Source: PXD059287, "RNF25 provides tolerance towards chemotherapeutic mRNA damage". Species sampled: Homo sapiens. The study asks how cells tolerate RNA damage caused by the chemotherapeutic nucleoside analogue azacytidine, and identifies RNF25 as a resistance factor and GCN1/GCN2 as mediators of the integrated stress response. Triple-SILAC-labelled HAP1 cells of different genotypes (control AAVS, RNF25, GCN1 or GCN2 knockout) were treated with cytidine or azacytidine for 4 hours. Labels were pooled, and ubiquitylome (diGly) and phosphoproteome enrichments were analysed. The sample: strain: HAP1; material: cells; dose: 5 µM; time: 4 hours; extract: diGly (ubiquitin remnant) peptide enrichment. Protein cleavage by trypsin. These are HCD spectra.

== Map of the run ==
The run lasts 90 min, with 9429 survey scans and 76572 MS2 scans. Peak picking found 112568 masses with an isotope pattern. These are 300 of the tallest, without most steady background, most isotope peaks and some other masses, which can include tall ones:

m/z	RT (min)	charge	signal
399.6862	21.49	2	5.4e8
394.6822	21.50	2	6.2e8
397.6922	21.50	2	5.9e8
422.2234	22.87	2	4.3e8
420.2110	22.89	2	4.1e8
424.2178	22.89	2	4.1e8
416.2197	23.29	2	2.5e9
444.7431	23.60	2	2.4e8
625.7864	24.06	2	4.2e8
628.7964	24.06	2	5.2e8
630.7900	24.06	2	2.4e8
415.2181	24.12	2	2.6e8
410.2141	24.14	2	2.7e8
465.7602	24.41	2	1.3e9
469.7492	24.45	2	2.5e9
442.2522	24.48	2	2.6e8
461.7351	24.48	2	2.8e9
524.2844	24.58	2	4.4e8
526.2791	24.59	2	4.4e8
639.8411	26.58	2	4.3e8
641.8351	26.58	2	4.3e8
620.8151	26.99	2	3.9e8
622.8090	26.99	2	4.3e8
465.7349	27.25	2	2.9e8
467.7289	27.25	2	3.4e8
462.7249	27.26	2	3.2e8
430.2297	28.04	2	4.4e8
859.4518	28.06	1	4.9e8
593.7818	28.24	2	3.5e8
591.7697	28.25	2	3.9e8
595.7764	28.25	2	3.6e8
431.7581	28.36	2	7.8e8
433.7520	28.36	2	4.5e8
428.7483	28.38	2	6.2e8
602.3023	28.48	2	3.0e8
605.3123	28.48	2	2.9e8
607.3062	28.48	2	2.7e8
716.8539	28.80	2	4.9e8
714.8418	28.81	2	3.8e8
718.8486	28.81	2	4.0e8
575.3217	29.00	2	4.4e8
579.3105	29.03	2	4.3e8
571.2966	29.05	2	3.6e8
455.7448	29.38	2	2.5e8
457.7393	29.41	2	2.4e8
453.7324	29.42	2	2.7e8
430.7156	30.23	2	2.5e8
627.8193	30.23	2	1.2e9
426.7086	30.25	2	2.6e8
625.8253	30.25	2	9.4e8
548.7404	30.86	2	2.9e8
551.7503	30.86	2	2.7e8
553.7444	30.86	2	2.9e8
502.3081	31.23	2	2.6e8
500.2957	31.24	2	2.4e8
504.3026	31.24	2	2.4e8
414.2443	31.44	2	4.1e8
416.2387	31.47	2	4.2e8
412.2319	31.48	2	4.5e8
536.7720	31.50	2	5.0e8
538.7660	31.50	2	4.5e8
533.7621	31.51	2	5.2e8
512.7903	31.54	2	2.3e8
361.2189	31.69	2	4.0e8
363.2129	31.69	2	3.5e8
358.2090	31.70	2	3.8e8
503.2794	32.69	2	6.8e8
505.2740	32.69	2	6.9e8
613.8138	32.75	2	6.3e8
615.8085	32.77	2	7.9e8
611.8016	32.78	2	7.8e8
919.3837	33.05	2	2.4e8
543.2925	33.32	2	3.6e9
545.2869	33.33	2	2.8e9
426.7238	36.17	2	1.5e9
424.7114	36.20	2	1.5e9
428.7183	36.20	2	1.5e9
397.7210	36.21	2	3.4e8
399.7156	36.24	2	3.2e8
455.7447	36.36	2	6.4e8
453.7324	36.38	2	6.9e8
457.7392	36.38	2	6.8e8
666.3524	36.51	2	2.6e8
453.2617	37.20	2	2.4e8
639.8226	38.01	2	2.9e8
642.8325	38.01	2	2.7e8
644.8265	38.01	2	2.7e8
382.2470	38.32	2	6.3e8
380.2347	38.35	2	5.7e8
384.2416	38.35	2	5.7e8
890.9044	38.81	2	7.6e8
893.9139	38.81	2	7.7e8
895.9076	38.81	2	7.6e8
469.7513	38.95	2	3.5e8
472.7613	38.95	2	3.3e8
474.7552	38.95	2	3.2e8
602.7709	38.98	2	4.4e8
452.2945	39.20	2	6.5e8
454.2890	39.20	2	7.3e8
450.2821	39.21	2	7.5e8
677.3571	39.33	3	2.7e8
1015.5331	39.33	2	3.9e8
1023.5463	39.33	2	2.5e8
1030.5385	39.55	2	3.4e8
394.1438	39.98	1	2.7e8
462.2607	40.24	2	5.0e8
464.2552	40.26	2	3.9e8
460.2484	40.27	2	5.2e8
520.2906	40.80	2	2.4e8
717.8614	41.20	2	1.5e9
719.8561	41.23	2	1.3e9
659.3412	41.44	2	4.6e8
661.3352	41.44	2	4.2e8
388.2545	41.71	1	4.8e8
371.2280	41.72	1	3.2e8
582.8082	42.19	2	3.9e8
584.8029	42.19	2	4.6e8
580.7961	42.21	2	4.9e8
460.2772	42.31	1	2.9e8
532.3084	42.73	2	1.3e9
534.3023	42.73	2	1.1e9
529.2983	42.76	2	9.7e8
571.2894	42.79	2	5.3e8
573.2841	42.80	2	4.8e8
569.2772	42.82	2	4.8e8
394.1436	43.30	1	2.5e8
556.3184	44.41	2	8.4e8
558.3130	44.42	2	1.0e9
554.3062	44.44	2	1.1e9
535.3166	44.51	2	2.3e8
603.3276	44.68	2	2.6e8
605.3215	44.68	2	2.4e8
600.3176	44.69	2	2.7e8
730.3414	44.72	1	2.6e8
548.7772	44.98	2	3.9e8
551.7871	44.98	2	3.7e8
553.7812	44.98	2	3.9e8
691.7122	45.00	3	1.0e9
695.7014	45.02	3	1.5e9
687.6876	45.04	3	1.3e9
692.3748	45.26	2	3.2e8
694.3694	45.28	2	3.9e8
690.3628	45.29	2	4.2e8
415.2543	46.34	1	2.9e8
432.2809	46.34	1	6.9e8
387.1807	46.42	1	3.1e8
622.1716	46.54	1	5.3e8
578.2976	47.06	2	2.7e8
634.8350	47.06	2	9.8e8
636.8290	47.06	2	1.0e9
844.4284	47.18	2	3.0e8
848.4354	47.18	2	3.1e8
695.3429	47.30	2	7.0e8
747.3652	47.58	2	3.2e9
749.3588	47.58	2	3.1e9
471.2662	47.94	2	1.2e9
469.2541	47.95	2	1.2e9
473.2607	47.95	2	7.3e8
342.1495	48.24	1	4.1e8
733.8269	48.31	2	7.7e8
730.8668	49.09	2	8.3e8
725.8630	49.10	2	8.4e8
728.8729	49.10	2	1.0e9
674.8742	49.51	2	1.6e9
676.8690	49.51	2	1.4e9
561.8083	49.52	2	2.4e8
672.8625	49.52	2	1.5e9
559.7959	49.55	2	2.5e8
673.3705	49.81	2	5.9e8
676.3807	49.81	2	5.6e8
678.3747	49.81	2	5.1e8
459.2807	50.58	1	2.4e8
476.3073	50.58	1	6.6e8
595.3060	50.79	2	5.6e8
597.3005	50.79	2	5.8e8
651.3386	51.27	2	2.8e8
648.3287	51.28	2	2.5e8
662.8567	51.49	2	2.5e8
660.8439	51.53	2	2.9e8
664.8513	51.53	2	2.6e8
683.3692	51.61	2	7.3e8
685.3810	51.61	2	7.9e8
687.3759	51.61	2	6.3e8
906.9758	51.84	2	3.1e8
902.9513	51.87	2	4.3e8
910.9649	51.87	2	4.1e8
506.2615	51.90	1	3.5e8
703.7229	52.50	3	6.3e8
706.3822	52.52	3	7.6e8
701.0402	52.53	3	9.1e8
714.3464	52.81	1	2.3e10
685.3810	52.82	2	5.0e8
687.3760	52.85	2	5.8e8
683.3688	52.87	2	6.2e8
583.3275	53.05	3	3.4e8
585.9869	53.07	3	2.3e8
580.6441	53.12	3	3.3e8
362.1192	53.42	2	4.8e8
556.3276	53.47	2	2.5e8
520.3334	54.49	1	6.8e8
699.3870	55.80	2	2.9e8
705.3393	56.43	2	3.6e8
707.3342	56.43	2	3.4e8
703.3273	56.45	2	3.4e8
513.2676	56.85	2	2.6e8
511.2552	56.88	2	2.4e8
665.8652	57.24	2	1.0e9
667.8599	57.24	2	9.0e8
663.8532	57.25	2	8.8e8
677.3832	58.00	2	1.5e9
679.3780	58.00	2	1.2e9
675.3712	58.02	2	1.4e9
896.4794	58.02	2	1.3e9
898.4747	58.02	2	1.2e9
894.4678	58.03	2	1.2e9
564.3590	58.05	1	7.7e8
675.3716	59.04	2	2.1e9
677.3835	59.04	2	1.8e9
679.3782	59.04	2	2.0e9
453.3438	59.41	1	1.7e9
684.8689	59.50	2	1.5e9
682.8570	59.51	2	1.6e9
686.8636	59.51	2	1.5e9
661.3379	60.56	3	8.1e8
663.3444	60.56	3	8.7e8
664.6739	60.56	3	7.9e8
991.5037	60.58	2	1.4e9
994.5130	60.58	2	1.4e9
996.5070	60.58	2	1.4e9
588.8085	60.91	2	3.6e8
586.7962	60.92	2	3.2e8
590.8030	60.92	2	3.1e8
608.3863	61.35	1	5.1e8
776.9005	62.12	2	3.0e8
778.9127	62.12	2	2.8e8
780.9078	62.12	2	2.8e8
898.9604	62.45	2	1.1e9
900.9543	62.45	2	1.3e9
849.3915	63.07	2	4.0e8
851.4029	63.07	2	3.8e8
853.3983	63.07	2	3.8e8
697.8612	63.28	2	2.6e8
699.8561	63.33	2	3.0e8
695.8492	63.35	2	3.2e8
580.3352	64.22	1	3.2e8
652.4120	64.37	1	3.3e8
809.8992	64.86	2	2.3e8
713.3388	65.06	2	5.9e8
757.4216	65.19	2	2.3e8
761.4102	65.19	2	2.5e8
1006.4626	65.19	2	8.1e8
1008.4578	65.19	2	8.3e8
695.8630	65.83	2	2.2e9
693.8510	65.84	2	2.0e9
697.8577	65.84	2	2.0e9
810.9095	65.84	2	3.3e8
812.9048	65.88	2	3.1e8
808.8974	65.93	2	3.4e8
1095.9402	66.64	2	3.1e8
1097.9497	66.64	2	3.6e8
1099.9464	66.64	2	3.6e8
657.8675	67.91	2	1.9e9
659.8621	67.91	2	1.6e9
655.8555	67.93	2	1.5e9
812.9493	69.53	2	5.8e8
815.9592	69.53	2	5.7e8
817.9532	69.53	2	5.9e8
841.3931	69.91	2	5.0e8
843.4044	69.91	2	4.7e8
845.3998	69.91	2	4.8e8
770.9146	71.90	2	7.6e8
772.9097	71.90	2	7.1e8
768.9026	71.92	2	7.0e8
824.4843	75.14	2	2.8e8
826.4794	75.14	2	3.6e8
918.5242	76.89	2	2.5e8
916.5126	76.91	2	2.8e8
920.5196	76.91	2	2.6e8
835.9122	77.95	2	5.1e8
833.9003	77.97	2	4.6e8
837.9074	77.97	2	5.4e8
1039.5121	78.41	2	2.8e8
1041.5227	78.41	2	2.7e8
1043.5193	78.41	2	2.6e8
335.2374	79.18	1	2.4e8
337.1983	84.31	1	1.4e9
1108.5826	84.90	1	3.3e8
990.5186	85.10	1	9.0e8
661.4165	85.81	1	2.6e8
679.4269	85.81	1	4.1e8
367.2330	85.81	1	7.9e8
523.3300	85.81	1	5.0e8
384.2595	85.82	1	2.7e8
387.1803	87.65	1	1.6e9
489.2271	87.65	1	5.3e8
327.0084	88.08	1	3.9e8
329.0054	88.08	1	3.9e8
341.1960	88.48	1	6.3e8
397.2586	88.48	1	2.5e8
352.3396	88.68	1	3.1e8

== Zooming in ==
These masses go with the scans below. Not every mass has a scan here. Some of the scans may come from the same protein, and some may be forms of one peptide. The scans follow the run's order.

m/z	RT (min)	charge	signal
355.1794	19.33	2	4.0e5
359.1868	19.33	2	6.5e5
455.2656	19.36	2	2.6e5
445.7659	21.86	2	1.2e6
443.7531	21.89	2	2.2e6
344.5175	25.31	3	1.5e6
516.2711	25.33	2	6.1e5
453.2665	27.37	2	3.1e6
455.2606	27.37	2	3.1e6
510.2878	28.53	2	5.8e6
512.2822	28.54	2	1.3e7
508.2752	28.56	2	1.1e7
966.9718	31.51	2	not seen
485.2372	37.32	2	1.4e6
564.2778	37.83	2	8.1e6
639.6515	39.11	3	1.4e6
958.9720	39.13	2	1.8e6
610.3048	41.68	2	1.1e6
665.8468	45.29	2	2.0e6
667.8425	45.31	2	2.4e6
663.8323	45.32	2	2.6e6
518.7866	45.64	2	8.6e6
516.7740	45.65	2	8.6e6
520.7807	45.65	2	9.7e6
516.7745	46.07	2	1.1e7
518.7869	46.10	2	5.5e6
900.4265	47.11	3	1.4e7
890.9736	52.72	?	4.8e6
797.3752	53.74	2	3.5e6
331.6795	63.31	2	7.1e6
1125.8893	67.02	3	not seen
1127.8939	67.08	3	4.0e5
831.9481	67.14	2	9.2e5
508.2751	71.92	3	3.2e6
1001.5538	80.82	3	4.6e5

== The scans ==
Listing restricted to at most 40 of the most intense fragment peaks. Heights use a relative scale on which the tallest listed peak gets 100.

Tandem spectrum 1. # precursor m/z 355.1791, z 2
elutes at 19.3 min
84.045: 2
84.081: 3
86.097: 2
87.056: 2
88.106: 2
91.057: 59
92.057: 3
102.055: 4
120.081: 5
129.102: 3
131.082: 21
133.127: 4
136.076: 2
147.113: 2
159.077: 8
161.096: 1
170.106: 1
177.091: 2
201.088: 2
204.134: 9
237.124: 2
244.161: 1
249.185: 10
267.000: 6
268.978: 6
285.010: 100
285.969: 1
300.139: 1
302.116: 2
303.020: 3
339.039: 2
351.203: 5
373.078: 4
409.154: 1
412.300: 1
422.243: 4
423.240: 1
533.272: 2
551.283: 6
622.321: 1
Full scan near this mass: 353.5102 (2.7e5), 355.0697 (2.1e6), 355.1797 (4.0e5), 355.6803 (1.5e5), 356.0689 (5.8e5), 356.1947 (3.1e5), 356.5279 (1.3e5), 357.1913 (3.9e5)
Putative peptide: SAEAFGK
Assignment confidence: confident
Assigned peaks:
- a2, 131.08
- y2, 204.13
- b2, 159.08
- y5, 551.28
- immonium F, 120.08
- y3, 351.20
- immonium E, 102.06
- y4, 422.24
- y1-H2O, 129.10
- immonium K-NH3, 84.08
- y1, 147.11
- y5-H2O, 533.27
- immonium E-H2O, 84.05
- y6, 622.32

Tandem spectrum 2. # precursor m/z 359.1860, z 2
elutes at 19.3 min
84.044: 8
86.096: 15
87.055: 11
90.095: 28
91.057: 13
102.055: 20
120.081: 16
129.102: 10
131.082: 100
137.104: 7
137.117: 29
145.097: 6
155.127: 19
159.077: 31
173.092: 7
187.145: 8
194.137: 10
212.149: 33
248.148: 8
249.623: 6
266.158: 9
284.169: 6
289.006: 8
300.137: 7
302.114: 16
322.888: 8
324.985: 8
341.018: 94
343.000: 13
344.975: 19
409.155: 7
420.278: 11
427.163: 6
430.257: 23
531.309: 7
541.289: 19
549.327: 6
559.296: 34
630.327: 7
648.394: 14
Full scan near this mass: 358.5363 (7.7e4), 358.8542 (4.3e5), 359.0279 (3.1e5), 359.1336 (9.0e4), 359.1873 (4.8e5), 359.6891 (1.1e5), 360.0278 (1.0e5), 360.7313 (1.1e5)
Against scan 1, the neutral mass is about 8.01 Da heavier. The peaks in common include that scan's b2. Shifted by that mass: that scan's y1 to 155.13, y2 to 212.15, y4 to 430.26, y5 to 559.30, y6 to 630.33.
Putative peptide: SAEAFGK(+8.01)
Assignment confidence: confident
Assigned peaks:
- a2, 131.08
- y5, 559.30
- y2, 212.15
- b2, 159.08
- y1-H2O, 137.12
- y4, 430.26
- immonium E, 102.06
- y1, 155.13
- y5-H2O, 541.29
- immonium F, 120.08
- y2-H2O, 194.14
- immonium E-H2O, 84.04
- y6, 630.33

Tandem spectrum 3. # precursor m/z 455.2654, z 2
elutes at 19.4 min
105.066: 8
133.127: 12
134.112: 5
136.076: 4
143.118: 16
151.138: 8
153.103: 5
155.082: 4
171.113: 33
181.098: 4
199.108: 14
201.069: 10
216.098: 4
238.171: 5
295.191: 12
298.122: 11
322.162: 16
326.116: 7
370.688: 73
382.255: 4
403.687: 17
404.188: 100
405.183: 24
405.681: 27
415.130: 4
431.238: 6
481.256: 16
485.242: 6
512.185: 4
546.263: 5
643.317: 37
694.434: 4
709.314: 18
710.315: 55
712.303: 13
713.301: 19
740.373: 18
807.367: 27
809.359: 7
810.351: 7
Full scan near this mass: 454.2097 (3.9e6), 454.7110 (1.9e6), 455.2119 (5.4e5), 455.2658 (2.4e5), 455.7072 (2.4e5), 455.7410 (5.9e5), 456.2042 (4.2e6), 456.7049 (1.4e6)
Putative peptide: no peptide assigned

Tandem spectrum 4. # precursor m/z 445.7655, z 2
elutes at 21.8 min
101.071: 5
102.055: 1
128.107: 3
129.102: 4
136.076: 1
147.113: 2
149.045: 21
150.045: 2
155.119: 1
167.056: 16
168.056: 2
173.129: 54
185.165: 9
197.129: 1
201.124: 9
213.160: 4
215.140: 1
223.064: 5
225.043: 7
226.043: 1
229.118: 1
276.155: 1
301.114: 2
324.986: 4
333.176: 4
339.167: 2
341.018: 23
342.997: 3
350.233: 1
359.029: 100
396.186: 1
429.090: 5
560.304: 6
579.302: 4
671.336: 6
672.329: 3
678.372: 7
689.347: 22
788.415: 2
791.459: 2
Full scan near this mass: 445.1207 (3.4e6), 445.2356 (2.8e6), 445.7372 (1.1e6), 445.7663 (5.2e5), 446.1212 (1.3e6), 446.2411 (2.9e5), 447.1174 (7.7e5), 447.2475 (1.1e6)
Putative peptide: VLVNDAQK(+4.03)
Assignment confidence: leaning
Assigned peaks:
- a2, 185.17
- y6, 678.37
- immonium Q, 101.07
- y5, 579.30
- b2, 213.16
- y7, 791.46
- y3, 350.23

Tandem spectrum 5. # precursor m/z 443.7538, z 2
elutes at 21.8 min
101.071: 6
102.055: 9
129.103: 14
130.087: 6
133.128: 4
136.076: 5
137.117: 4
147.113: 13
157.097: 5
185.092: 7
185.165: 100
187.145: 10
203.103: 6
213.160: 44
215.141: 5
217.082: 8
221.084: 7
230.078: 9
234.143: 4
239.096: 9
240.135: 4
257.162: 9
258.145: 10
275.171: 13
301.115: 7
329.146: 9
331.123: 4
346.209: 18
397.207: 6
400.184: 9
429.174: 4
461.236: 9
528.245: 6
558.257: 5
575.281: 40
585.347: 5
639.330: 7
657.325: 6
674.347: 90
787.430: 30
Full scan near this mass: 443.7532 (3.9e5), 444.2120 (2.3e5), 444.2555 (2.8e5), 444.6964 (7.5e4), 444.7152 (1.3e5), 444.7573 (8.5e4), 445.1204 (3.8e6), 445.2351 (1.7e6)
Putative peptide: VLVNDAQK
Assignment confidence: confident
Assigned peaks:
- a2, 185.17
- y6, 674.35
- b2, 213.16
- y5, 575.28
- y7, 787.43
- y3, 346.21
- y1-H2O, 129.10
- y2, 275.17
- y1, 147.11
- y2-NH3, 258.15
- y4, 461.24
- y2-H2O, 257.16
- internal VND, 329.15
- internal VNDA, 400.18
- internal ND, 230.08
- internal NDA, 301.12
- y1-NH3, 130.09
- y6-NH3, 657.33
- immonium Q, 101.07
- y5-NH3, 558.26
- internal NDAQ, 429.17

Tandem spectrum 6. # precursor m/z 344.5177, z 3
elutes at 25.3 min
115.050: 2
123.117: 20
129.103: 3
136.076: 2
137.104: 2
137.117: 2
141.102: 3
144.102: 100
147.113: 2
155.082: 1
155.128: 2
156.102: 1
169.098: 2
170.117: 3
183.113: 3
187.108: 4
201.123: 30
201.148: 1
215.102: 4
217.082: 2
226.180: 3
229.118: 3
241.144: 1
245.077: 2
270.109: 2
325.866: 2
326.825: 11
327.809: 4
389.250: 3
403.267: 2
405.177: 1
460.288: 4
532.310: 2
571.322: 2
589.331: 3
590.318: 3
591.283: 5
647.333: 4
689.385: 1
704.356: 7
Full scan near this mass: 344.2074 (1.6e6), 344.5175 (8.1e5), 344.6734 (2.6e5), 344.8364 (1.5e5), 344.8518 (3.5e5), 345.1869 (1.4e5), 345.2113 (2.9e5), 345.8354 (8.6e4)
Putative peptide: DLVDEAK(+114.04)K
Assignment confidence: confident
Assigned peaks:
- a2, 201.12
- y5, 704.36
- y3, 460.29
- b2, 229.12
- y2, 389.25
- y4, 589.33
- y1-H2O, 129.10
- y1, 147.11
- y4-H2O, 571.32

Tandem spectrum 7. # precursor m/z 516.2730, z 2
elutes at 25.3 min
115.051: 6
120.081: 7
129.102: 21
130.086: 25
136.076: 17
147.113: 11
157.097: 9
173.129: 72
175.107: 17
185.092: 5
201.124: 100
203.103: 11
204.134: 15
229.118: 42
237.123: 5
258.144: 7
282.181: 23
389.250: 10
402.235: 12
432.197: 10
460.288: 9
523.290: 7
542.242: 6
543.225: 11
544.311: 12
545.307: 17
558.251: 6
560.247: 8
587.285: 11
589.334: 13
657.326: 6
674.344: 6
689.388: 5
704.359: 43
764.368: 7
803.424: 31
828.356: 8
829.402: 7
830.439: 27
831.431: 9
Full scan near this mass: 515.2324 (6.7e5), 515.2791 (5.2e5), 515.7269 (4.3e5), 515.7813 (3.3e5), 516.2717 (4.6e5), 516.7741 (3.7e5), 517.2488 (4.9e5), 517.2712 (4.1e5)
Same neutral mass as scan 6, in a different charge state and at about the same time. Shared peaks include scan 6's b2, y1, y2, y3, y4 and y5.
Putative peptide: DLVDEAK(+114.04)K
Assignment confidence: confident
Assigned peaks:
- a2, 201.12
- y5, 704.36
- b2, 229.12
- y6, 803.42
- y1-NH3, 130.09
- y1-H2O, 129.10
- y4, 589.33
- y1, 147.11
- y2, 389.25
- y3, 460.29
- internal DEAK(+114.04), 558.25

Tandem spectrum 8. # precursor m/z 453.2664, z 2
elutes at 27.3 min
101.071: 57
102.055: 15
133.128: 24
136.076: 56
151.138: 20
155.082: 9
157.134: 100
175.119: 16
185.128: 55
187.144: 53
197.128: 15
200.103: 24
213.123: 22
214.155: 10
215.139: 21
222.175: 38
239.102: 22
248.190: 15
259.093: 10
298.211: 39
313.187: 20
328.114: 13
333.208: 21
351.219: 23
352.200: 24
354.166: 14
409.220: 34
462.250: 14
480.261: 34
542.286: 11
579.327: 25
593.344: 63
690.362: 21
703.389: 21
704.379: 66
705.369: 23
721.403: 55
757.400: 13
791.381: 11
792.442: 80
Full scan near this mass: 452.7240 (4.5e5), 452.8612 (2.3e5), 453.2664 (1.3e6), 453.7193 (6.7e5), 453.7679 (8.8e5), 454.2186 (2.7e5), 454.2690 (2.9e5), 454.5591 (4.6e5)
Putative peptide: LAQLEEAK(+4.03)
Assignment confidence: confident
Assigned peaks:
- a2, 157.13
- y7, 792.44
- y6-NH3, 704.38
- y5, 593.34
- immonium Q, 101.07
- y6, 721.40
- b2, 185.13
- y2, 222.18
- y4, 480.26
- y6-H2O^2+, 352.20
- internal AQ, 200.10
- y1-H2O, 133.13
- y3, 351.22
- y6-H2O, 703.39
- y3-H2O, 333.21
- y1, 151.14
- b3, 313.19
- immonium E, 102.06
- y4-H2O, 462.25
- internal EE, 259.09

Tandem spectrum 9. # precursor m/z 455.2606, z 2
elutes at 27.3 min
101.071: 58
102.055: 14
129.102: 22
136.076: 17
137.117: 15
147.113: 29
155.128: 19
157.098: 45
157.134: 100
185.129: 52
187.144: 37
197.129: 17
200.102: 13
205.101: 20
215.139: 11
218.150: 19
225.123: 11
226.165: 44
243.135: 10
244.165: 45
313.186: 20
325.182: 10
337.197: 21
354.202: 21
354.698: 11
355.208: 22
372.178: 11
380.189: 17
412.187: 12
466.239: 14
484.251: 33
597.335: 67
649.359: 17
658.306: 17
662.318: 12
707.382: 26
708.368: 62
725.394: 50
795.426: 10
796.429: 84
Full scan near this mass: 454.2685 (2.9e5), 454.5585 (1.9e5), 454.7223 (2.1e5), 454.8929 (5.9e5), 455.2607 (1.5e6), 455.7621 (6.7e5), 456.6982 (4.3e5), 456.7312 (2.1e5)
Relative to scan 8, the neutral mass is about 3.99 Da heavier. The peaks in common include that scan's b2 and b3. Moved by the same mass: scan 8's y1 to 155.13, y2 to 226.17, y3 to 355.21, y4 to 484.25, y5 to 597.34.
Putative peptide: LAQLEEAK(+8.01)
Assignment confidence: confident
Assigned peaks:
- a2, 157.13
- y7, 796.43
- y5, 597.34
- y6-NH3, 708.37
- immonium Q, 101.07
- b2, 185.13
- y6, 725.39
- y2, 226.17
- y4, 484.25
- y6-H2O, 707.38
- y3, 355.21
- y3-H2O, 337.20
- b3, 313.19
- y1, 155.13
- y1-H2O, 137.12
- immonium E, 102.06
- y4-H2O, 466.24
- internal AQ, 200.10
- internal LE-H2O, 225.12
- internal LEE, 372.18
- internal LE-CO, 215.14
- internal LE, 243.14

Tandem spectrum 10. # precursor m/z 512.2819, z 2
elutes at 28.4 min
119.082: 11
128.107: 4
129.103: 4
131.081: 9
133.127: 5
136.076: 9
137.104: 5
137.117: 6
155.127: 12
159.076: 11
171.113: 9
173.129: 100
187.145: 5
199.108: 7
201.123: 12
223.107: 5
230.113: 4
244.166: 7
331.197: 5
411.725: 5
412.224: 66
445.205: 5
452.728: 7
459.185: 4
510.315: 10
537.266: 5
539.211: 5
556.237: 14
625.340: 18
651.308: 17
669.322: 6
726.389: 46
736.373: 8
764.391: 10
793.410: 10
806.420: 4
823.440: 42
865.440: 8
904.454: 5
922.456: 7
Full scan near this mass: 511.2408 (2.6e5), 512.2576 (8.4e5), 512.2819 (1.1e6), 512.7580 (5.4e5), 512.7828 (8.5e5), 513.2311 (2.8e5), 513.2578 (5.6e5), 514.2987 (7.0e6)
Putative peptide: SIPTDNQIK(+8.01)
Assignment confidence: confident
Assigned peaks:
- a2, 173.13
- y7^2+, 412.22
- y6, 726.39
- y7, 823.44
- y5, 625.34
- internal PTDNQ, 556.24
- b2, 201.12
- y1, 155.13
- y4, 510.32
- internal PT-CO, 171.11
- internal PT, 199.11
- internal PTDNQI, 669.32
- y1-H2O, 137.12
- y7-NH3, 806.42
- internal TDNQ, 459.19

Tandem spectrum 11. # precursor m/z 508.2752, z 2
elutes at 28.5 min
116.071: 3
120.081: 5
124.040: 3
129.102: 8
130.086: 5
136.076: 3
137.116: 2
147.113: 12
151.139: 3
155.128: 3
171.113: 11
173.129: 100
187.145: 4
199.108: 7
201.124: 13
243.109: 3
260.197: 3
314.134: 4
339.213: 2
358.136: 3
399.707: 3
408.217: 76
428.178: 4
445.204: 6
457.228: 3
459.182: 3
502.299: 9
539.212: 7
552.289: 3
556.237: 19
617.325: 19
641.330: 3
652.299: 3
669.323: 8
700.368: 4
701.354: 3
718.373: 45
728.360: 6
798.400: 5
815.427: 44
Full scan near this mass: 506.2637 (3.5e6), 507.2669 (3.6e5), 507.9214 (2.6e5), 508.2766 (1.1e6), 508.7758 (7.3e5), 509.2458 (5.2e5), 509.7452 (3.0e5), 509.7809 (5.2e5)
Against scan 10, this peptide measures about 8.01 Da lighter. Recurring here: scan 10's b2. Shifted by that mass: that scan's y1 to 147.11, y4 to 502.30, y5 to 617.33, y6 to 718.37, y7 to 815.43.
Putative peptide: SIPTDNQIK
Assignment confidence: confident
Assigned peaks:
- a2, 173.13
- y7^2+, 408.22
- y6, 718.37
- y7, 815.43
- y5, 617.33
- internal PTDNQ, 556.24
- b2, 201.12
- y1, 147.11
- internal PT-CO, 171.11
- y4, 502.30
- y1-H2O, 129.10
- internal PTDNQI, 669.32
- internal PT, 199.11
- y7-NH3, 798.40
- y1-NH3, 130.09
- internal PTD, 314.13
- internal PTDN, 428.18
- y6-H2O, 700.37
- internal NQ, 243.11
- internal TDNQ, 459.18
- y2, 260.20
- internal DNQ, 358.14
- y7-NH3^2+, 399.71

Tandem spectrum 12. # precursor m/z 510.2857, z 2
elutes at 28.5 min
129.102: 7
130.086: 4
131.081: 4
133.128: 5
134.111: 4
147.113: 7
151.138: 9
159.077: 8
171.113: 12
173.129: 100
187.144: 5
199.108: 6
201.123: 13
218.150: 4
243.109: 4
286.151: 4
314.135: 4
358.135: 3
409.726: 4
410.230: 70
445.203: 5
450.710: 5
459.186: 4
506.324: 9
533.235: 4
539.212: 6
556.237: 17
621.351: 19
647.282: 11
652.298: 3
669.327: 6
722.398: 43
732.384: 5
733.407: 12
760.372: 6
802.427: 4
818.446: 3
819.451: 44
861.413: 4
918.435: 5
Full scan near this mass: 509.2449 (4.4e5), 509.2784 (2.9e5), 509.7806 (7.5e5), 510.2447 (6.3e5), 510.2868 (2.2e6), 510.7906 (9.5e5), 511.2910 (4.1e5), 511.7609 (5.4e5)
Relative to scan 11, this peptide measures about 4.02 Da heavier. Shared peaks include that scan's b2. Shifted by that mass: scan 11's y1 to 151.14, y4 to 506.32, y5 to 621.35, y6 to 722.40, y7 to 819.45.
Putative peptide: SIPTDNQIK(+4.03)
Assignment confidence: confident
Assigned peaks:
- a2, 173.13
- y7^2+, 410.23
- y7, 819.45
- y6, 722.40
- y5, 621.35
- internal PTDNQ, 556.24
- b2, 201.12
- internal PT-CO, 171.11
- y1, 151.14
- y4, 506.32
- internal PT, 199.11
- y1-H2O, 133.13
- internal PTD, 314.14
- y7-NH3, 802.43
- internal TDNQ, 459.19
- y1-NH3, 134.11
- internal NQ, 243.11
- internal DNQ, 358.14

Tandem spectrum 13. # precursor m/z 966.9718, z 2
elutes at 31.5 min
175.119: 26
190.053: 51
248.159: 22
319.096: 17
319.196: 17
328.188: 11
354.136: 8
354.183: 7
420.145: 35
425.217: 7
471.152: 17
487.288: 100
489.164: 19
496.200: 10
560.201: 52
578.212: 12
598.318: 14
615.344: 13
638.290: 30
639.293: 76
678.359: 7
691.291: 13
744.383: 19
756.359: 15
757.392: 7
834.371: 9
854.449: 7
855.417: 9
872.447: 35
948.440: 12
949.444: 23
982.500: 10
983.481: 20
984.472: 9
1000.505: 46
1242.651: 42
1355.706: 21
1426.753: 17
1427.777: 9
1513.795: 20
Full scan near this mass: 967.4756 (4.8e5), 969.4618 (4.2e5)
Putative peptide: (+42.01)-M(+15.99)ETSALK(+114.04)QQEQPAATK
Assignment confidence: confident
Assigned peaks:
- y5, 487.29
- b5-H2O, 560.20
- b1, 190.05
- y9, 1000.51
- y10, 1242.65
- b3, 420.15
- y8, 872.45
- y2, 248.16
- y11, 1355.71
- y13, 1513.80
- y9-NH3, 983.48
- b4-H2O, 489.16
- y7, 744.38
- b2, 319.10
- y3, 319.20
- y12, 1426.75
- y6-NH3, 598.32
- y6, 615.34
- b6, 691.29
- b5, 578.21
- y9-H2O, 982.50
- y8-NH3, 855.42
- y11^2+, 678.36
- y8-H2O, 854.45
- y13^2+, 757.39

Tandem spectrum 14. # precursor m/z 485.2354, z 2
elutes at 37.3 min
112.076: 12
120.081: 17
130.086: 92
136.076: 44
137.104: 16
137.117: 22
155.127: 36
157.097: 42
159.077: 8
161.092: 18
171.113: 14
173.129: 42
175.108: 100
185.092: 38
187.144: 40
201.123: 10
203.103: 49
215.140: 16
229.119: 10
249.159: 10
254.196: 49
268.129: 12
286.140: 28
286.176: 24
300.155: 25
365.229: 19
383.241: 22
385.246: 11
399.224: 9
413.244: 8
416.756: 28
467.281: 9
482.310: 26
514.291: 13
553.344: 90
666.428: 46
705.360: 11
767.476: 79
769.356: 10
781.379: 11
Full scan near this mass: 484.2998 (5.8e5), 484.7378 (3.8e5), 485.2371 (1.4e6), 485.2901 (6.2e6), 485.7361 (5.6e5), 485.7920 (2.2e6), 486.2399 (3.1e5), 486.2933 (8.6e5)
Putative peptide: TSFNYAMK(+8.01)
Assignment confidence: doubtful
Assigned peaks:
- immonium Y, 136.08
- y1, 155.13
- y1-H2O, 137.12
- a2, 161.09
- immonium F, 120.08
- y6, 781.38

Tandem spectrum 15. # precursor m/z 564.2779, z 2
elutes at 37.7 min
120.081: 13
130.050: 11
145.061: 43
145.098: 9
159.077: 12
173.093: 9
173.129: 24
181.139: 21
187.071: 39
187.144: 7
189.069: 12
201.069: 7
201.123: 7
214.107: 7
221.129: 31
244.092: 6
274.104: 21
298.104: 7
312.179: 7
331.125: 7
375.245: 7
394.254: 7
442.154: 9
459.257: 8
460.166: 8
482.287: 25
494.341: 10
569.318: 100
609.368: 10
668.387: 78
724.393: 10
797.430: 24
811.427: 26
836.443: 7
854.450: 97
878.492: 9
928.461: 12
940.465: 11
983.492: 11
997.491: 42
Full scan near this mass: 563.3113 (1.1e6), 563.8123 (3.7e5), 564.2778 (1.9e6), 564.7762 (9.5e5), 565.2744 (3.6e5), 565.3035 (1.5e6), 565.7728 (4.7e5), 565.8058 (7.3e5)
Putative peptide: SGEGEVSGLMR(+6.02)
Assignment confidence: confident
Assigned peaks:
- y5, 569.32
- y8, 854.45
- y6, 668.39
- b2, 145.06
- internal GE, 187.07
- y4, 482.29
- y7, 797.43
- b3, 274.10
- y1, 181.14
- internal GE-CO, 159.08
- y9, 983.49
- b5-H2O, 442.15
- b5, 460.17
- b4, 331.13
- y2, 312.18
- y8-H2O, 836.44
- internal GEG, 244.09

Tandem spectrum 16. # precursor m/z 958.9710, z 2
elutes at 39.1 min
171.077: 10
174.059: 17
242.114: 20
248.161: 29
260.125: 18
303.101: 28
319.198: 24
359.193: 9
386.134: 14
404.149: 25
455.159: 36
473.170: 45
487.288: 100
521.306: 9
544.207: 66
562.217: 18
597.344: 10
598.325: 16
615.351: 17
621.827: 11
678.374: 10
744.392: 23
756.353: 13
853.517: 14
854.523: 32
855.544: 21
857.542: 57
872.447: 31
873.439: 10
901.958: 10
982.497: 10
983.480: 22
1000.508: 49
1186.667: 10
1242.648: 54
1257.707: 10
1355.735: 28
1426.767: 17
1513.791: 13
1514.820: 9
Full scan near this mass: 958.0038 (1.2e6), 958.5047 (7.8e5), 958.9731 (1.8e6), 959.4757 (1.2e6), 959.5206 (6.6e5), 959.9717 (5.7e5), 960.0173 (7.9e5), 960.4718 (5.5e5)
Compared with scan 13, the neutral mass is about 16.00 Da lighter. Recurring here: that scan's y7, y8, y9, y10, y11, y11^2+, y12 and y13. Shifted by that mass: scan 13's b2 to 303.10, b3 to 404.15, b5 to 562.22.
Putative peptide: (+42.01)-METSALK(+114.04)QQEQPAATK
Assignment confidence: confident
Assigned peaks:
- y5, 487.29
- b5-H2O, 544.21
- y10, 1242.65
- y9, 1000.51
- b4-H2O, 473.17
- y8, 872.45
- y2, 248.16
- y11, 1355.74
- b2, 303.10
- b3, 404.15
- y3, 319.20
- y7, 744.39
- y9-NH3, 983.48
- internal TSA-H2O, 242.11
- b5, 562.22
- internal TSA, 260.13
- b1, 174.06
- y12, 1426.77
- y6, 615.35
- y6-NH3, 598.33
- b3-H2O, 386.13
- y13, 1513.79
- y10^2+, 621.83
- y9-H2O, 982.50
- y6-H2O, 597.34
- y11^2+, 678.37

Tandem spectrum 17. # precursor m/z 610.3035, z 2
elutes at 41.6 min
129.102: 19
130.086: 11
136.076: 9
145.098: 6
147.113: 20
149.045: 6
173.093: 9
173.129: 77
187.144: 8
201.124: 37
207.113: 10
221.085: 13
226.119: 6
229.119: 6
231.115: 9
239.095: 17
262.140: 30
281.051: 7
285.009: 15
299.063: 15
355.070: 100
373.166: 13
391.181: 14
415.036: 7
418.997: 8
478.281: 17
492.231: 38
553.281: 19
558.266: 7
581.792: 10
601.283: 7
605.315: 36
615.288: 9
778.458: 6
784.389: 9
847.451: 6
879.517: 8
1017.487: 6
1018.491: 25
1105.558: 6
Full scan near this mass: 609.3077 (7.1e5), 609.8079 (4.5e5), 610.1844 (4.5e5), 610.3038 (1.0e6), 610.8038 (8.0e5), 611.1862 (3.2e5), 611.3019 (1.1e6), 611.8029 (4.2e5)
Putative peptide: (-17.03)-QFNK(+114.04)LTEDK
Assignment confidence: confident
Assigned peaks:
- y4, 492.23
- y5, 605.32
- y2, 262.14
- y1, 147.11
- y1-H2O, 129.10
- y3, 391.18
- y1-NH3, 130.09
- a2, 231.12
- b4, 615.29
- y6, 847.45

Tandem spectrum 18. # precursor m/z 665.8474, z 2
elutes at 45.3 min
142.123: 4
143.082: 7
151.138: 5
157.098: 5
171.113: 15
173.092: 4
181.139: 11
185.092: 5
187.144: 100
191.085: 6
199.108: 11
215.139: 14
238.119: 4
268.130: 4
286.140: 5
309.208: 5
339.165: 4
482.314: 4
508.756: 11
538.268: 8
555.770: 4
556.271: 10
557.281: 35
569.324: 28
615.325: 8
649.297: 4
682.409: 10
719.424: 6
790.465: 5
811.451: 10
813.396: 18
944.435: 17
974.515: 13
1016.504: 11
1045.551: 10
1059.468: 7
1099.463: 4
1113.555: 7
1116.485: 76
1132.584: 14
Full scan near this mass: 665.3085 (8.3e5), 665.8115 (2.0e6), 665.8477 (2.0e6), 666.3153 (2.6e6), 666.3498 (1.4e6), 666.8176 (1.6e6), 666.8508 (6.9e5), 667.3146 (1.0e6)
Putative peptide: TPSAYELPYGTK(+4.03)
Assignment confidence: confident
Assigned peaks:
- y5, 569.32
- a2, 171.11
- y10, 1132.58
- y8, 974.52
- b2, 199.11
- y6, 682.41
- y9, 1045.55
- y7, 811.45
- y11^2+, 615.33
- b3, 286.14
- y1, 151.14
- y3, 309.21
- b3-H2O, 268.13
- b4-H2O, 339.17

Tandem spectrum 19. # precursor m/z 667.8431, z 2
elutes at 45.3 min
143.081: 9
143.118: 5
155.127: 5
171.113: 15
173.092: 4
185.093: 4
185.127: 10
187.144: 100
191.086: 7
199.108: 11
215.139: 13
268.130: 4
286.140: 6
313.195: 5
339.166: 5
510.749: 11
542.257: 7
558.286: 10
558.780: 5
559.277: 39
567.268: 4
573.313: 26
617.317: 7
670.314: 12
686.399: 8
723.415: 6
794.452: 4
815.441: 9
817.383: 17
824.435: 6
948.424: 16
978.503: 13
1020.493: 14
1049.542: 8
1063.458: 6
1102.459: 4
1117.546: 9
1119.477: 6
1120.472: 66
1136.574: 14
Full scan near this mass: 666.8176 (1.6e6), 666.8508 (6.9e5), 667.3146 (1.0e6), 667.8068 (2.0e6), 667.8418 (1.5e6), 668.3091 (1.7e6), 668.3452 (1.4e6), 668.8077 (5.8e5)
Relative to scan 18, this peptide measures about 3.99 Da heavier. The peaks in common include that scan's b2 and b3. Shifted by that mass: scan 18's y1 to 155.13, y3 to 313.20, y5 to 573.31, y6 to 686.40, y7 to 815.44.
Putative peptide: TPSAYELPYGTK(+8.01)
Assignment confidence: confident
Assigned peaks:
- y5, 573.31
- a2, 171.11
- y10, 1136.57
- y8, 978.50
- b2, 199.11
- y7, 815.44
- y6, 686.40
- y9, 1049.54
- y11^2+, 617.32
- b3, 286.14
- y1, 155.13
- y3, 313.20
- b4-H2O, 339.17
- b3-H2O, 268.13

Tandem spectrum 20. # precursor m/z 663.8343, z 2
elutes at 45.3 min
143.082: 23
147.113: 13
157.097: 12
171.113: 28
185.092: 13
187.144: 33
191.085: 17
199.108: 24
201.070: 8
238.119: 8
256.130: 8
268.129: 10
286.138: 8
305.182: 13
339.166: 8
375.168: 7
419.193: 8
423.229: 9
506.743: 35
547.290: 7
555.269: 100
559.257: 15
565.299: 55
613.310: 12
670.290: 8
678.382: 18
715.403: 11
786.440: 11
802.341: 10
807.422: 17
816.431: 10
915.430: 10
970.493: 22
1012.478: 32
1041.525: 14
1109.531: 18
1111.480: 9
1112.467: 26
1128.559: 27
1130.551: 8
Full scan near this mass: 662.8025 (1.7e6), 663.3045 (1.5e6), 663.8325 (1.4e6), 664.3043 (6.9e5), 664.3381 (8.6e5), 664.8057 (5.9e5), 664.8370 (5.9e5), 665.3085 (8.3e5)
Compared with scan 18, the neutral mass is about 4.03 Da lighter. The peaks in common include scan 18's b2 and b3. Moved by the same mass: scan 18's y1 to 147.11, y3 to 305.18, y5 to 565.30, y6 to 678.38, y7 to 807.42.
Putative peptide: TPSAYELPYGTK
Assignment confidence: confident
Assigned peaks:
- y5, 565.30
- a2, 171.11
- y10, 1128.56
- b2, 199.11
- y8, 970.49
- y6, 678.38
- y7, 807.42
- y9, 1041.53
- y1, 147.11
- y3, 305.18
- y11^2+, 613.31
- b3-H2O, 268.13
- internal PSA, 256.13
- b3, 286.14
- b4-H2O, 339.17
- internal PSA-H2O, 238.12
- internal PSAY, 419.19
- y5-H2O, 547.29

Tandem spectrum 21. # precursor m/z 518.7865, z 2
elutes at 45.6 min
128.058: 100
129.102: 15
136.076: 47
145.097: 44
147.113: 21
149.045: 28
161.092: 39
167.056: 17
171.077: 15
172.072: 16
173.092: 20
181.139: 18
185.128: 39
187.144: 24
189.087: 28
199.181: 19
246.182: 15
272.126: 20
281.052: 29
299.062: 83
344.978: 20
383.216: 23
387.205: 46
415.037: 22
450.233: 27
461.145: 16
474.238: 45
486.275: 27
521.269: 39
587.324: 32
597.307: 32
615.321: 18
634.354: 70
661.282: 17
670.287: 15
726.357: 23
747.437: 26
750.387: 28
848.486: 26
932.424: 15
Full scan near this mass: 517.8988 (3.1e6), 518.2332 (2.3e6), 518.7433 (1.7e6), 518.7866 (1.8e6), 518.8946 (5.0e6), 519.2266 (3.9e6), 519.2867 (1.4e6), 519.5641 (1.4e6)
Putative peptide: TSTILAC[+125.0477]AK[+4.0251]
Assignment confidence: fairly confident
Assigned peaks:
- y5, 634.35
- y4, 521.27
- a2, 161.09
- b2, 189.09
- y3, 450.23
- y7, 848.49
- y6, 747.44
- b3-H2O, 272.13
- b2-H2O, 171.08

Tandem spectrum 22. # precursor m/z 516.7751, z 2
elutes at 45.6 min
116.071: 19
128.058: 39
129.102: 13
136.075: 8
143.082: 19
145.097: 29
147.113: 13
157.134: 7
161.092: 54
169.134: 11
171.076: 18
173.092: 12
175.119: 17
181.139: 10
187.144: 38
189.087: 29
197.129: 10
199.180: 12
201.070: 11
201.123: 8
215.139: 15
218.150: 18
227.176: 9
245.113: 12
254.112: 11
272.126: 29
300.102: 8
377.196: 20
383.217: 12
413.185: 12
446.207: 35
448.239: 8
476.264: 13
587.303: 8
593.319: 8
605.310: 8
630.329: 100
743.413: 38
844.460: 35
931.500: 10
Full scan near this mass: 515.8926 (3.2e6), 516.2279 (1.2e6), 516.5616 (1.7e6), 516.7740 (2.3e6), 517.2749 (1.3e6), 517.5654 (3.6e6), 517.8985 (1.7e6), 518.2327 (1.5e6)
Against scan 21, the neutral mass is about 4.02 Da lighter. Recurring here: scan 21's b2. Shifted by that mass: that scan's y3 to 446.21, y5 to 630.33, y6 to 743.41, y7 to 844.46.
Putative peptide: TSTILAC[+125.0477]AK
Assignment confidence: fairly confident
Assigned peaks:
- y5, 630.33
- a2, 161.09
- internal TI-CO, 187.14
- y6, 743.41
- y7, 844.46
- y3, 446.21
- b2, 189.09
- b3-H2O, 272.13
- b2-H2O, 171.08
- y2, 218.15
- internal TI, 215.14
- y1, 147.11
- y1-H2O, 129.10
- internal IL-CO, 199.18
- internal LAC[+125.0477], 413.19
- y8, 931.50
- internal TI-H2O, 197.13
- internal IL, 227.18
- y2-NH3, 201.12
- internal AC[+125.0477], 300.10

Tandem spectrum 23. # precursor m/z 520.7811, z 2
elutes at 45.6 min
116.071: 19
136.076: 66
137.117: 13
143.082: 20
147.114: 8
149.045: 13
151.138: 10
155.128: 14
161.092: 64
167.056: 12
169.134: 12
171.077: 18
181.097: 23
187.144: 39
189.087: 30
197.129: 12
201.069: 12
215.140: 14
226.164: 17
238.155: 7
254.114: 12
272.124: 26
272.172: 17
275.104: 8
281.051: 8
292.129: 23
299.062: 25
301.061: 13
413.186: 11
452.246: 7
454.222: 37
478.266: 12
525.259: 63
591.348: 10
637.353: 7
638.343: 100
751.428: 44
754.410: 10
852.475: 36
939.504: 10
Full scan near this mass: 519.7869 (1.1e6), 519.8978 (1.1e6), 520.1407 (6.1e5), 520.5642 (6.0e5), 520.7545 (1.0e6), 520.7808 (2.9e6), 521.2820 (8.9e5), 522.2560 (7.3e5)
Against scan 22, the neutral mass is about 8.01 Da heavier. The peaks in common include scan 22's b2. Shifted by that mass: scan 22's y1 to 155.13, y2 to 226.16, y3 to 454.22, y5 to 638.34, y6 to 751.43.
Putative peptide: TSTILAC[+125.0477]AK[+8.0142]
Assignment confidence: fairly confident
Assigned peaks:
- y5, 638.34
- a2, 161.09
- y4, 525.26
- y6, 751.43
- internal TI-CO, 187.14
- y3, 454.22
- y7, 852.48
- b2, 189.09
- b3-H2O, 272.12
- b2-H2O, 171.08
- y2, 226.16
- internal TI, 215.14
- y1, 155.13
- y1-H2O, 137.12
- internal TI-H2O, 197.13
- internal LAC[+125.0477], 413.19
- y8, 939.50

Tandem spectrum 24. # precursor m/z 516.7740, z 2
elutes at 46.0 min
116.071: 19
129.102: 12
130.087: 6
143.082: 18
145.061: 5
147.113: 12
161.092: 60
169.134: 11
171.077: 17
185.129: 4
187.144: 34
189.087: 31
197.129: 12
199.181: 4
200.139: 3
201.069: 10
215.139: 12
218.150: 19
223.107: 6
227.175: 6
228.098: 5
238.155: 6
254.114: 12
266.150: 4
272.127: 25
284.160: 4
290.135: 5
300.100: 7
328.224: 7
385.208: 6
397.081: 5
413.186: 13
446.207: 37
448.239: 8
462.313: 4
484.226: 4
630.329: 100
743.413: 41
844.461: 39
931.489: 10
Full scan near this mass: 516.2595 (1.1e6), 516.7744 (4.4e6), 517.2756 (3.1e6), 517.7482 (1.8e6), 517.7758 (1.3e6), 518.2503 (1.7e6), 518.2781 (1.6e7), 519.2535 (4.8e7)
Same precursor as scan 22 and at about the same time. Shared peaks include that scan's b2, y1, y2, y3, y5, y6, y7 and y8.
Putative peptide: TSTILAC[+125.0477]AK
Assignment confidence: fairly confident
Assigned peaks:
- y5, 630.33
- a2, 161.09
- y6, 743.41
- y7, 844.46
- y3, 446.21
- internal TI-CO, 187.14
- b2, 189.09
- b3-H2O, 272.13
- y2, 218.15
- b2-H2O, 171.08
- internal LAC[+125.0477], 413.19
- y1, 147.11
- internal TI, 215.14
- y1-H2O, 129.10
- internal TI-H2O, 197.13
- y8, 931.49
- internal TIL, 328.22
- internal AC[+125.0477], 300.10
- b4-H2O, 385.21
- y1-NH3, 130.09
- internal IL, 227.18
- b3, 290.14
- internal IL-CO, 199.18
- internal LAC[+125.0477]A, 484.23
- internal LA, 185.13
- y2-H2O, 200.14

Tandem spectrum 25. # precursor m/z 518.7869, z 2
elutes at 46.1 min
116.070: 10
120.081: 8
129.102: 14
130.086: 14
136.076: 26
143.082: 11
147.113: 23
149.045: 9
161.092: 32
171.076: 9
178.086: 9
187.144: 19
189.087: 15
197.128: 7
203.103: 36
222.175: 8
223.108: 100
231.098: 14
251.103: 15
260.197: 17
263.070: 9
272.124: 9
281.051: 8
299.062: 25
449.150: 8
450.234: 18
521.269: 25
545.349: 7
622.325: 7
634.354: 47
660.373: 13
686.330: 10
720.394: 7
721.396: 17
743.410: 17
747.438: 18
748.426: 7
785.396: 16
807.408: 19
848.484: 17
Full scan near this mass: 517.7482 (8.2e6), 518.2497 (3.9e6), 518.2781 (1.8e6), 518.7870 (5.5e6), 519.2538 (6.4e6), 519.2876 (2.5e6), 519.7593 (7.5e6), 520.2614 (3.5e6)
Same precursor as scan 21. The peaks in common include scan 21's b2, y3, y4, y5, y6 and y7.
Putative peptide: TSTILAC[+125.0477]AK[+4.0251]
Assignment confidence: fairly confident
Assigned peaks:
- y5, 634.35
- a2, 161.09
- y4, 521.27
- y3, 450.23
- y6, 747.44
- y7, 848.48
- b2, 189.09
- b2-H2O, 171.08
- b3-H2O, 272.12
- y2, 222.18

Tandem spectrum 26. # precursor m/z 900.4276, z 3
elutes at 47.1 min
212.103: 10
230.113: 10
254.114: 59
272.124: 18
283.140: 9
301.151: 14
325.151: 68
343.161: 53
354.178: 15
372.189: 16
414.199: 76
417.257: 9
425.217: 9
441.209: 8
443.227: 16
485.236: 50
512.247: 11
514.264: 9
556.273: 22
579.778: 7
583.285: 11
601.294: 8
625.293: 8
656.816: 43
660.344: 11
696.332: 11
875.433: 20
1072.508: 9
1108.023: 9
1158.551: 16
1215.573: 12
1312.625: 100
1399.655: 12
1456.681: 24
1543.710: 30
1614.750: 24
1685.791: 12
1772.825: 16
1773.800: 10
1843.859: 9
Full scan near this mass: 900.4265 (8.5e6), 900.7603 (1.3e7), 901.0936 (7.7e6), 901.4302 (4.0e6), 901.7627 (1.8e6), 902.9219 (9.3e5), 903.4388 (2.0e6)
Putative peptide: (+42.01)-AASAAAASAAAASAASGSPGPGEGSAGGEK(+114.04)R
Assignment confidence: confident
Assigned peaks:
- y13, 1312.63
- b5, 414.20
- b4-H2O, 325.15
- b3-H2O, 254.11
- b4, 343.16
- b6, 485.24
- y13^2+, 656.82
- y16, 1543.71
- y15, 1456.68
- y17, 1614.75
- b7, 556.27
- y8, 875.43
- b3, 272.12
- internal EK(+114.04), 372.19
- y11, 1158.55
- y19, 1772.83
- internal EK(+114.04)-H2O, 354.18
- internal ASAA, 301.15
- y14, 1399.66
- y12, 1215.57
- y18, 1685.79
- b9-H2O, 696.33
- y5, 660.34
- internal GPG, 212.10
- internal ASA, 230.11
- y20, 1843.86
- y24^2+, 1072.51
- y25^2+, 1108.02
- y2, 417.26
- b8-H2O, 625.29
- y11^2+, 579.78

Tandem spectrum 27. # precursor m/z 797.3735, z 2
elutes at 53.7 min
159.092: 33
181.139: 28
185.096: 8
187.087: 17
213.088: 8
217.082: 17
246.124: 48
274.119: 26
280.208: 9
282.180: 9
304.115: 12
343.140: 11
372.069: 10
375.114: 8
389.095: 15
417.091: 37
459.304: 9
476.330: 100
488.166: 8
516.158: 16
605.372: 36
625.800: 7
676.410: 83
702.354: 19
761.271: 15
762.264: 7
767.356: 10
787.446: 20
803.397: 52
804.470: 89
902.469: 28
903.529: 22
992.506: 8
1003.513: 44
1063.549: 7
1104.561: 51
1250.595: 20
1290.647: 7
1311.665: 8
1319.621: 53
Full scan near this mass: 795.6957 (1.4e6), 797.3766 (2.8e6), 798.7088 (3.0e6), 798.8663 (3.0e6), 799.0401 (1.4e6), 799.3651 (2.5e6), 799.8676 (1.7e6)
Putative peptide: TDSWTTVTSMTTPR(+10.01)
Assignment confidence: confident
Assigned peaks:
- y7, 803.40
- y10, 1104.56
- y9, 1003.51
- immonium W, 159.09
- y8, 902.47
- y6, 702.35
- b2, 217.08
- b3, 304.12
- y2, 282.18
- y11, 1290.65

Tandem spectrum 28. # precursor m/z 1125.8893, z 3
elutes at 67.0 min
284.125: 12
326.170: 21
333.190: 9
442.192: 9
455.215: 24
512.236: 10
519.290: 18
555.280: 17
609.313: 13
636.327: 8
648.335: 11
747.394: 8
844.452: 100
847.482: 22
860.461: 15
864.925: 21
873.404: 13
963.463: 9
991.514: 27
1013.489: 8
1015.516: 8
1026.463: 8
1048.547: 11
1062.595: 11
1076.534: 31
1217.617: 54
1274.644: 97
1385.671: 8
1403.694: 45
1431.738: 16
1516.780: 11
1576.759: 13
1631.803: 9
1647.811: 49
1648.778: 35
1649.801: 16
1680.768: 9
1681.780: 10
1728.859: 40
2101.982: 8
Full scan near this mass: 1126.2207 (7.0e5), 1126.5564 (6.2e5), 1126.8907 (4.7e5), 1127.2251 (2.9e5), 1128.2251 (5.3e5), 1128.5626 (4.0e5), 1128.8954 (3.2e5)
Putative peptide: TDPAGLSSPHLPGTSSAAPDLEGPEFPVESVASR
Assignment confidence: confident
Assigned peaks:
- y8, 844.45
- y12, 1274.64
- y11, 1217.62
- b18, 1647.81
- y13, 1403.69
- y16, 1728.86
- b11, 1076.53
- y9, 991.51
- internal PDLE, 455.22
- y16^2+, 864.93
- internal PDL, 326.17
- y5, 519.29
- b6, 555.28
- b17, 1576.76
- y11^2+, 609.31
- internal DPA, 284.13
- y6, 648.34
- a11, 1048.55
- y14, 1516.78
- internal PDLEG, 512.24
- y3, 333.19
- y15, 1631.80
- b5, 442.19
- b10, 963.46
- b22, 2101.98
- y13-H2O, 1385.67
- y7, 747.39

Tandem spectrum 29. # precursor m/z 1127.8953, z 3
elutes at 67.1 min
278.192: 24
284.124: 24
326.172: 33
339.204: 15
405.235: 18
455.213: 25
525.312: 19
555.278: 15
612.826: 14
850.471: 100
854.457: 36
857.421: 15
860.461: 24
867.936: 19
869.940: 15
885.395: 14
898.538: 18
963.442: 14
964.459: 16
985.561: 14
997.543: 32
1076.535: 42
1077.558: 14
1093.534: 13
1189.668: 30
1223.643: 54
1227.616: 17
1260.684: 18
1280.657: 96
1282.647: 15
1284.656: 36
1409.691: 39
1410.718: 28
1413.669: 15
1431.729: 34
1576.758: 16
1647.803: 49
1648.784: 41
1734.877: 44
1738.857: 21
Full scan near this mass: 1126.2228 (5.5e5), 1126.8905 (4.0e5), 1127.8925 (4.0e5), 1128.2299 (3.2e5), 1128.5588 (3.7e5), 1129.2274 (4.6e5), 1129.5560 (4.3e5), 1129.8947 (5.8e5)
Against scan 28, this peptide measures about 6.02 Da heavier. Shared peaks include that scan's b6, b10, b11, b17 and b18. Moved by the same mass: that scan's y3 to 339.20, y5 to 525.31, y8 to 850.47, y9 to 997.54, y11 to 1223.64.
Putative peptide: TDPAGLSSPHLPGTSSAAPDLEGPEFPVESVASR(+6.02)
Assignment confidence: fairly confident
Assigned peaks:
- y8, 850.47
- y12, 1280.66
- y11, 1223.64
- b18, 1647.80
- y16, 1734.88
- b11, 1076.54
- y13, 1409.69
- internal PDL, 326.17
- y9, 997.54
- internal PDLE, 455.21
- internal DPA, 284.12
- y16^2+, 867.94
- y5, 525.31
- b17, 1576.76
- b6, 555.28
- y3, 339.20
- b10, 963.44

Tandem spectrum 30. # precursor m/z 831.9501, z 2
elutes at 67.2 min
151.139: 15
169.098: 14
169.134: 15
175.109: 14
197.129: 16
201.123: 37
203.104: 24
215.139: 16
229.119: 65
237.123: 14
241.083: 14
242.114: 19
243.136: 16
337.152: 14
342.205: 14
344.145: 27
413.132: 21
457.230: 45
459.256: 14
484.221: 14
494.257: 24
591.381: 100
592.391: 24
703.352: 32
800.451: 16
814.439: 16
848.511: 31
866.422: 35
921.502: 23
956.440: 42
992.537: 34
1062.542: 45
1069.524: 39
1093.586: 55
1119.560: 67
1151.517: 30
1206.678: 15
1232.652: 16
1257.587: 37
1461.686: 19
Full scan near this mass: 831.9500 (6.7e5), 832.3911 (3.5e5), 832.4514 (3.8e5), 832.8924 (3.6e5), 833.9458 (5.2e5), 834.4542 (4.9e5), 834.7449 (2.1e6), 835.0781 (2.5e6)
Putative peptide: LDLDLTADSQPPVFK(+4.03)
Assignment confidence: confident
Assigned peaks:
- y5, 591.38
- b2, 229.12
- y10, 1093.59
- b4, 457.23
- a2, 201.12
- y9, 992.54
- internal DLD, 344.15
- y8, 921.50
- y1, 151.14
- y11, 1206.68
- b3, 342.21

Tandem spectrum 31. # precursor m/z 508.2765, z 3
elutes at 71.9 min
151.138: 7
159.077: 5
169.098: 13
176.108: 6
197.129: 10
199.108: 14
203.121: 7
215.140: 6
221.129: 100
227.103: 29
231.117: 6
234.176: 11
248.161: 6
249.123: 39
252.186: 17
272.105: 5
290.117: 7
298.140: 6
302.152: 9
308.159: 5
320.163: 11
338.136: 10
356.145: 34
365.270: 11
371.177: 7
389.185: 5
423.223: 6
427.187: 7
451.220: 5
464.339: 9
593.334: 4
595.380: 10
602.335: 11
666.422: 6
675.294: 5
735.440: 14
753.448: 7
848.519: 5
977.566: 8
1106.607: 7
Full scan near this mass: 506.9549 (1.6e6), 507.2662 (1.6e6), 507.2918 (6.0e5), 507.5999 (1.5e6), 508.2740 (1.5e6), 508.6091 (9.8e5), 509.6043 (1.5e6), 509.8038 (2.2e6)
Putative peptide: unknown

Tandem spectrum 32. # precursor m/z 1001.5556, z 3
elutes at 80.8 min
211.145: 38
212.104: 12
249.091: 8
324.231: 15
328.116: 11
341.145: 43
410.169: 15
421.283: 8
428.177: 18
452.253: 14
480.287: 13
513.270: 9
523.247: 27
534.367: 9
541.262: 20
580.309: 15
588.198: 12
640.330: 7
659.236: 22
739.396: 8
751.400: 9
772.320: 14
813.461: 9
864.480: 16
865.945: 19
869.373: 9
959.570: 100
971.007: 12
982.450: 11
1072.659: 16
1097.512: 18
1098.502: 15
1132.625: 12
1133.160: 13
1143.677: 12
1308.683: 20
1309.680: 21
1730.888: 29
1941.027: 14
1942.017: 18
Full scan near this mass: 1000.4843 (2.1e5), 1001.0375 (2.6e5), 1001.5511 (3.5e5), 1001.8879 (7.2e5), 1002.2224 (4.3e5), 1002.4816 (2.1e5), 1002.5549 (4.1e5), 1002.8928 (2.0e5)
Putative peptide: VVPNESIPIIPIPDDMEAIPVKQFVK(+114.04)
Assignment confidence: leaning
Close rivals: VVPNESIPIIPIPDDMEAIPVK(+114.04)QFVK (doubtful)
Assigned peaks for the leading candidate:
- y7, 959.57
- internal PNE, 341.15
- b16, 1730.89
- internal PDDMEA, 659.24
- internal PNESI, 541.26
- y14^2+, 865.95
- internal PNES, 428.18
- y16 13C, 1942.02
- y8, 1072.66
- internal IPI, 324.23
- y16, 1941.03
- y7^2+, 480.29
- y19^2+, 1132.63
- y9, 1143.68
- internal PDDME, 588.20
- y16^2+, 971.01
- internal PDD, 328.12
- y12-NH3^2+, 751.40
- internal PIIPI, 534.37
- b7, 739.40
- internal PIIP, 421.28

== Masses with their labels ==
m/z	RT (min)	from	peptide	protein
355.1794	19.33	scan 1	SAEAFGK	TRIM28
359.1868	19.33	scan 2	SAEAFGK(+8.01)	TRIM28
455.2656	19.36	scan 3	unassigned	-
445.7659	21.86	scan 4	VLVNDAQK(+4.03) (uncertain)	TRIM28, if the peptide is right
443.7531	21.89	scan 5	VLVNDAQK	TRIM28
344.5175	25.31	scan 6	DLVDEAK(+114.04)K	KLHL12
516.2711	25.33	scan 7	DLVDEAK(+114.04)K	KLHL12
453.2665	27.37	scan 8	LAQLEEAK(+4.03)	ATP5PB
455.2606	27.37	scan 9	LAQLEEAK(+8.01)	ATP5PB
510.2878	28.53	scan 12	SIPTDNQIK(+4.03)	NQO1
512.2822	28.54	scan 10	SIPTDNQIK(+8.01)	NQO1
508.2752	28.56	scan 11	SIPTDNQIK	NQO1
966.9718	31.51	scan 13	(+42.01)-M(+15.99)ETSALK(+114.04)QQEQPAATK	RFC5
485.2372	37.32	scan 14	TSFNYAMK(+8.01) (only a guess)	NQO1, if the peptide is right
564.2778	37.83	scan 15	SGEGEVSGLMR(+6.02)	TRIM28
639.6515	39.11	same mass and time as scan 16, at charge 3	(+42.01)-METSALK(+114.04)QQEQPAATK	RFC5
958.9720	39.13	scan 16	(+42.01)-METSALK(+114.04)QQEQPAATK	RFC5
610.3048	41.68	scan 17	(-17.03)-QFNK(+114.04)LTEDK	TRIM28
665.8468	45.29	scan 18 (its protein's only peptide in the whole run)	TPSAYELPYGTK(+4.03)	ST3GAL4 (rests on one peptide)
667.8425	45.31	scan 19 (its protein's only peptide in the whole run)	TPSAYELPYGTK(+8.01)	ST3GAL4 (rests on one peptide)
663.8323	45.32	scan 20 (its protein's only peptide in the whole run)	TPSAYELPYGTK	ST3GAL4 (rests on one peptide)
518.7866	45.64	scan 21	TSTILAC[+125.0477]AK[+4.0251]	RFC5
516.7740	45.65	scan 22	TSTILAC[+125.0477]AK	RFC5
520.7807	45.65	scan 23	TSTILAC[+125.0477]AK[+8.0142]	RFC5
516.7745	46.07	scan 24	TSTILAC[+125.0477]AK	RFC5
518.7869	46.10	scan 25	TSTILAC[+125.0477]AK[+4.0251]	RFC5
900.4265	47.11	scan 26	(+42.01)-AASAAAASAAAASAASGSPGPGEGSAGGEK(+114.04)R	TRIM28
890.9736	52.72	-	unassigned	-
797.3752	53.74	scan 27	TDSWTTVTSMTTPR(+10.01)	KLHL12
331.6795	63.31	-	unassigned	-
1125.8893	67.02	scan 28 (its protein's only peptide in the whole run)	TDPAGLSSPHLPGTSSAAPDLEGPEFPVESVASR	ASXL1 (rests on one peptide)
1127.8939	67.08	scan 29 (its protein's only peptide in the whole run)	TDPAGLSSPHLPGTSSAAPDLEGPEFPVESVASR(+6.02)	ASXL1 (rests on one peptide)
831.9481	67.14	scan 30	LDLDLTADSQPPVFK(+4.03)	TRIM28
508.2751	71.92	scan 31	unassigned	-
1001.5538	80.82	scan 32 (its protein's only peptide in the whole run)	VVPNESIPIIPIPDDMEAIPVKQFVK(+114.04) (site uncertain)	PTPRG (rests on one peptide)

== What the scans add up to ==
- Scans 1, 2, 5, 15, 17, 26 and 30: 6 peptides of Transcription intermediary factor 1-beta (TRIM28, Q13263). These scans cover residues 2-32, 312-319, 401-407, 473-483, 493-507 and 771-779 of its 835 residues. Scan 4 may belong here too.
- Scans 6, 7 and 27: 2 peptides of Kelch-like protein 12 (KLHL12, Q53G59). These scans cover residues 250-257 and 497-510 of its 568 residues.
- Scans 13, 16, 21, 22, 23, 24 and 25: 2 peptides of Replication factor C subunit 5 (RFC5, P40937). These scans cover residues 1-16 and 67-75 of its 340 residues.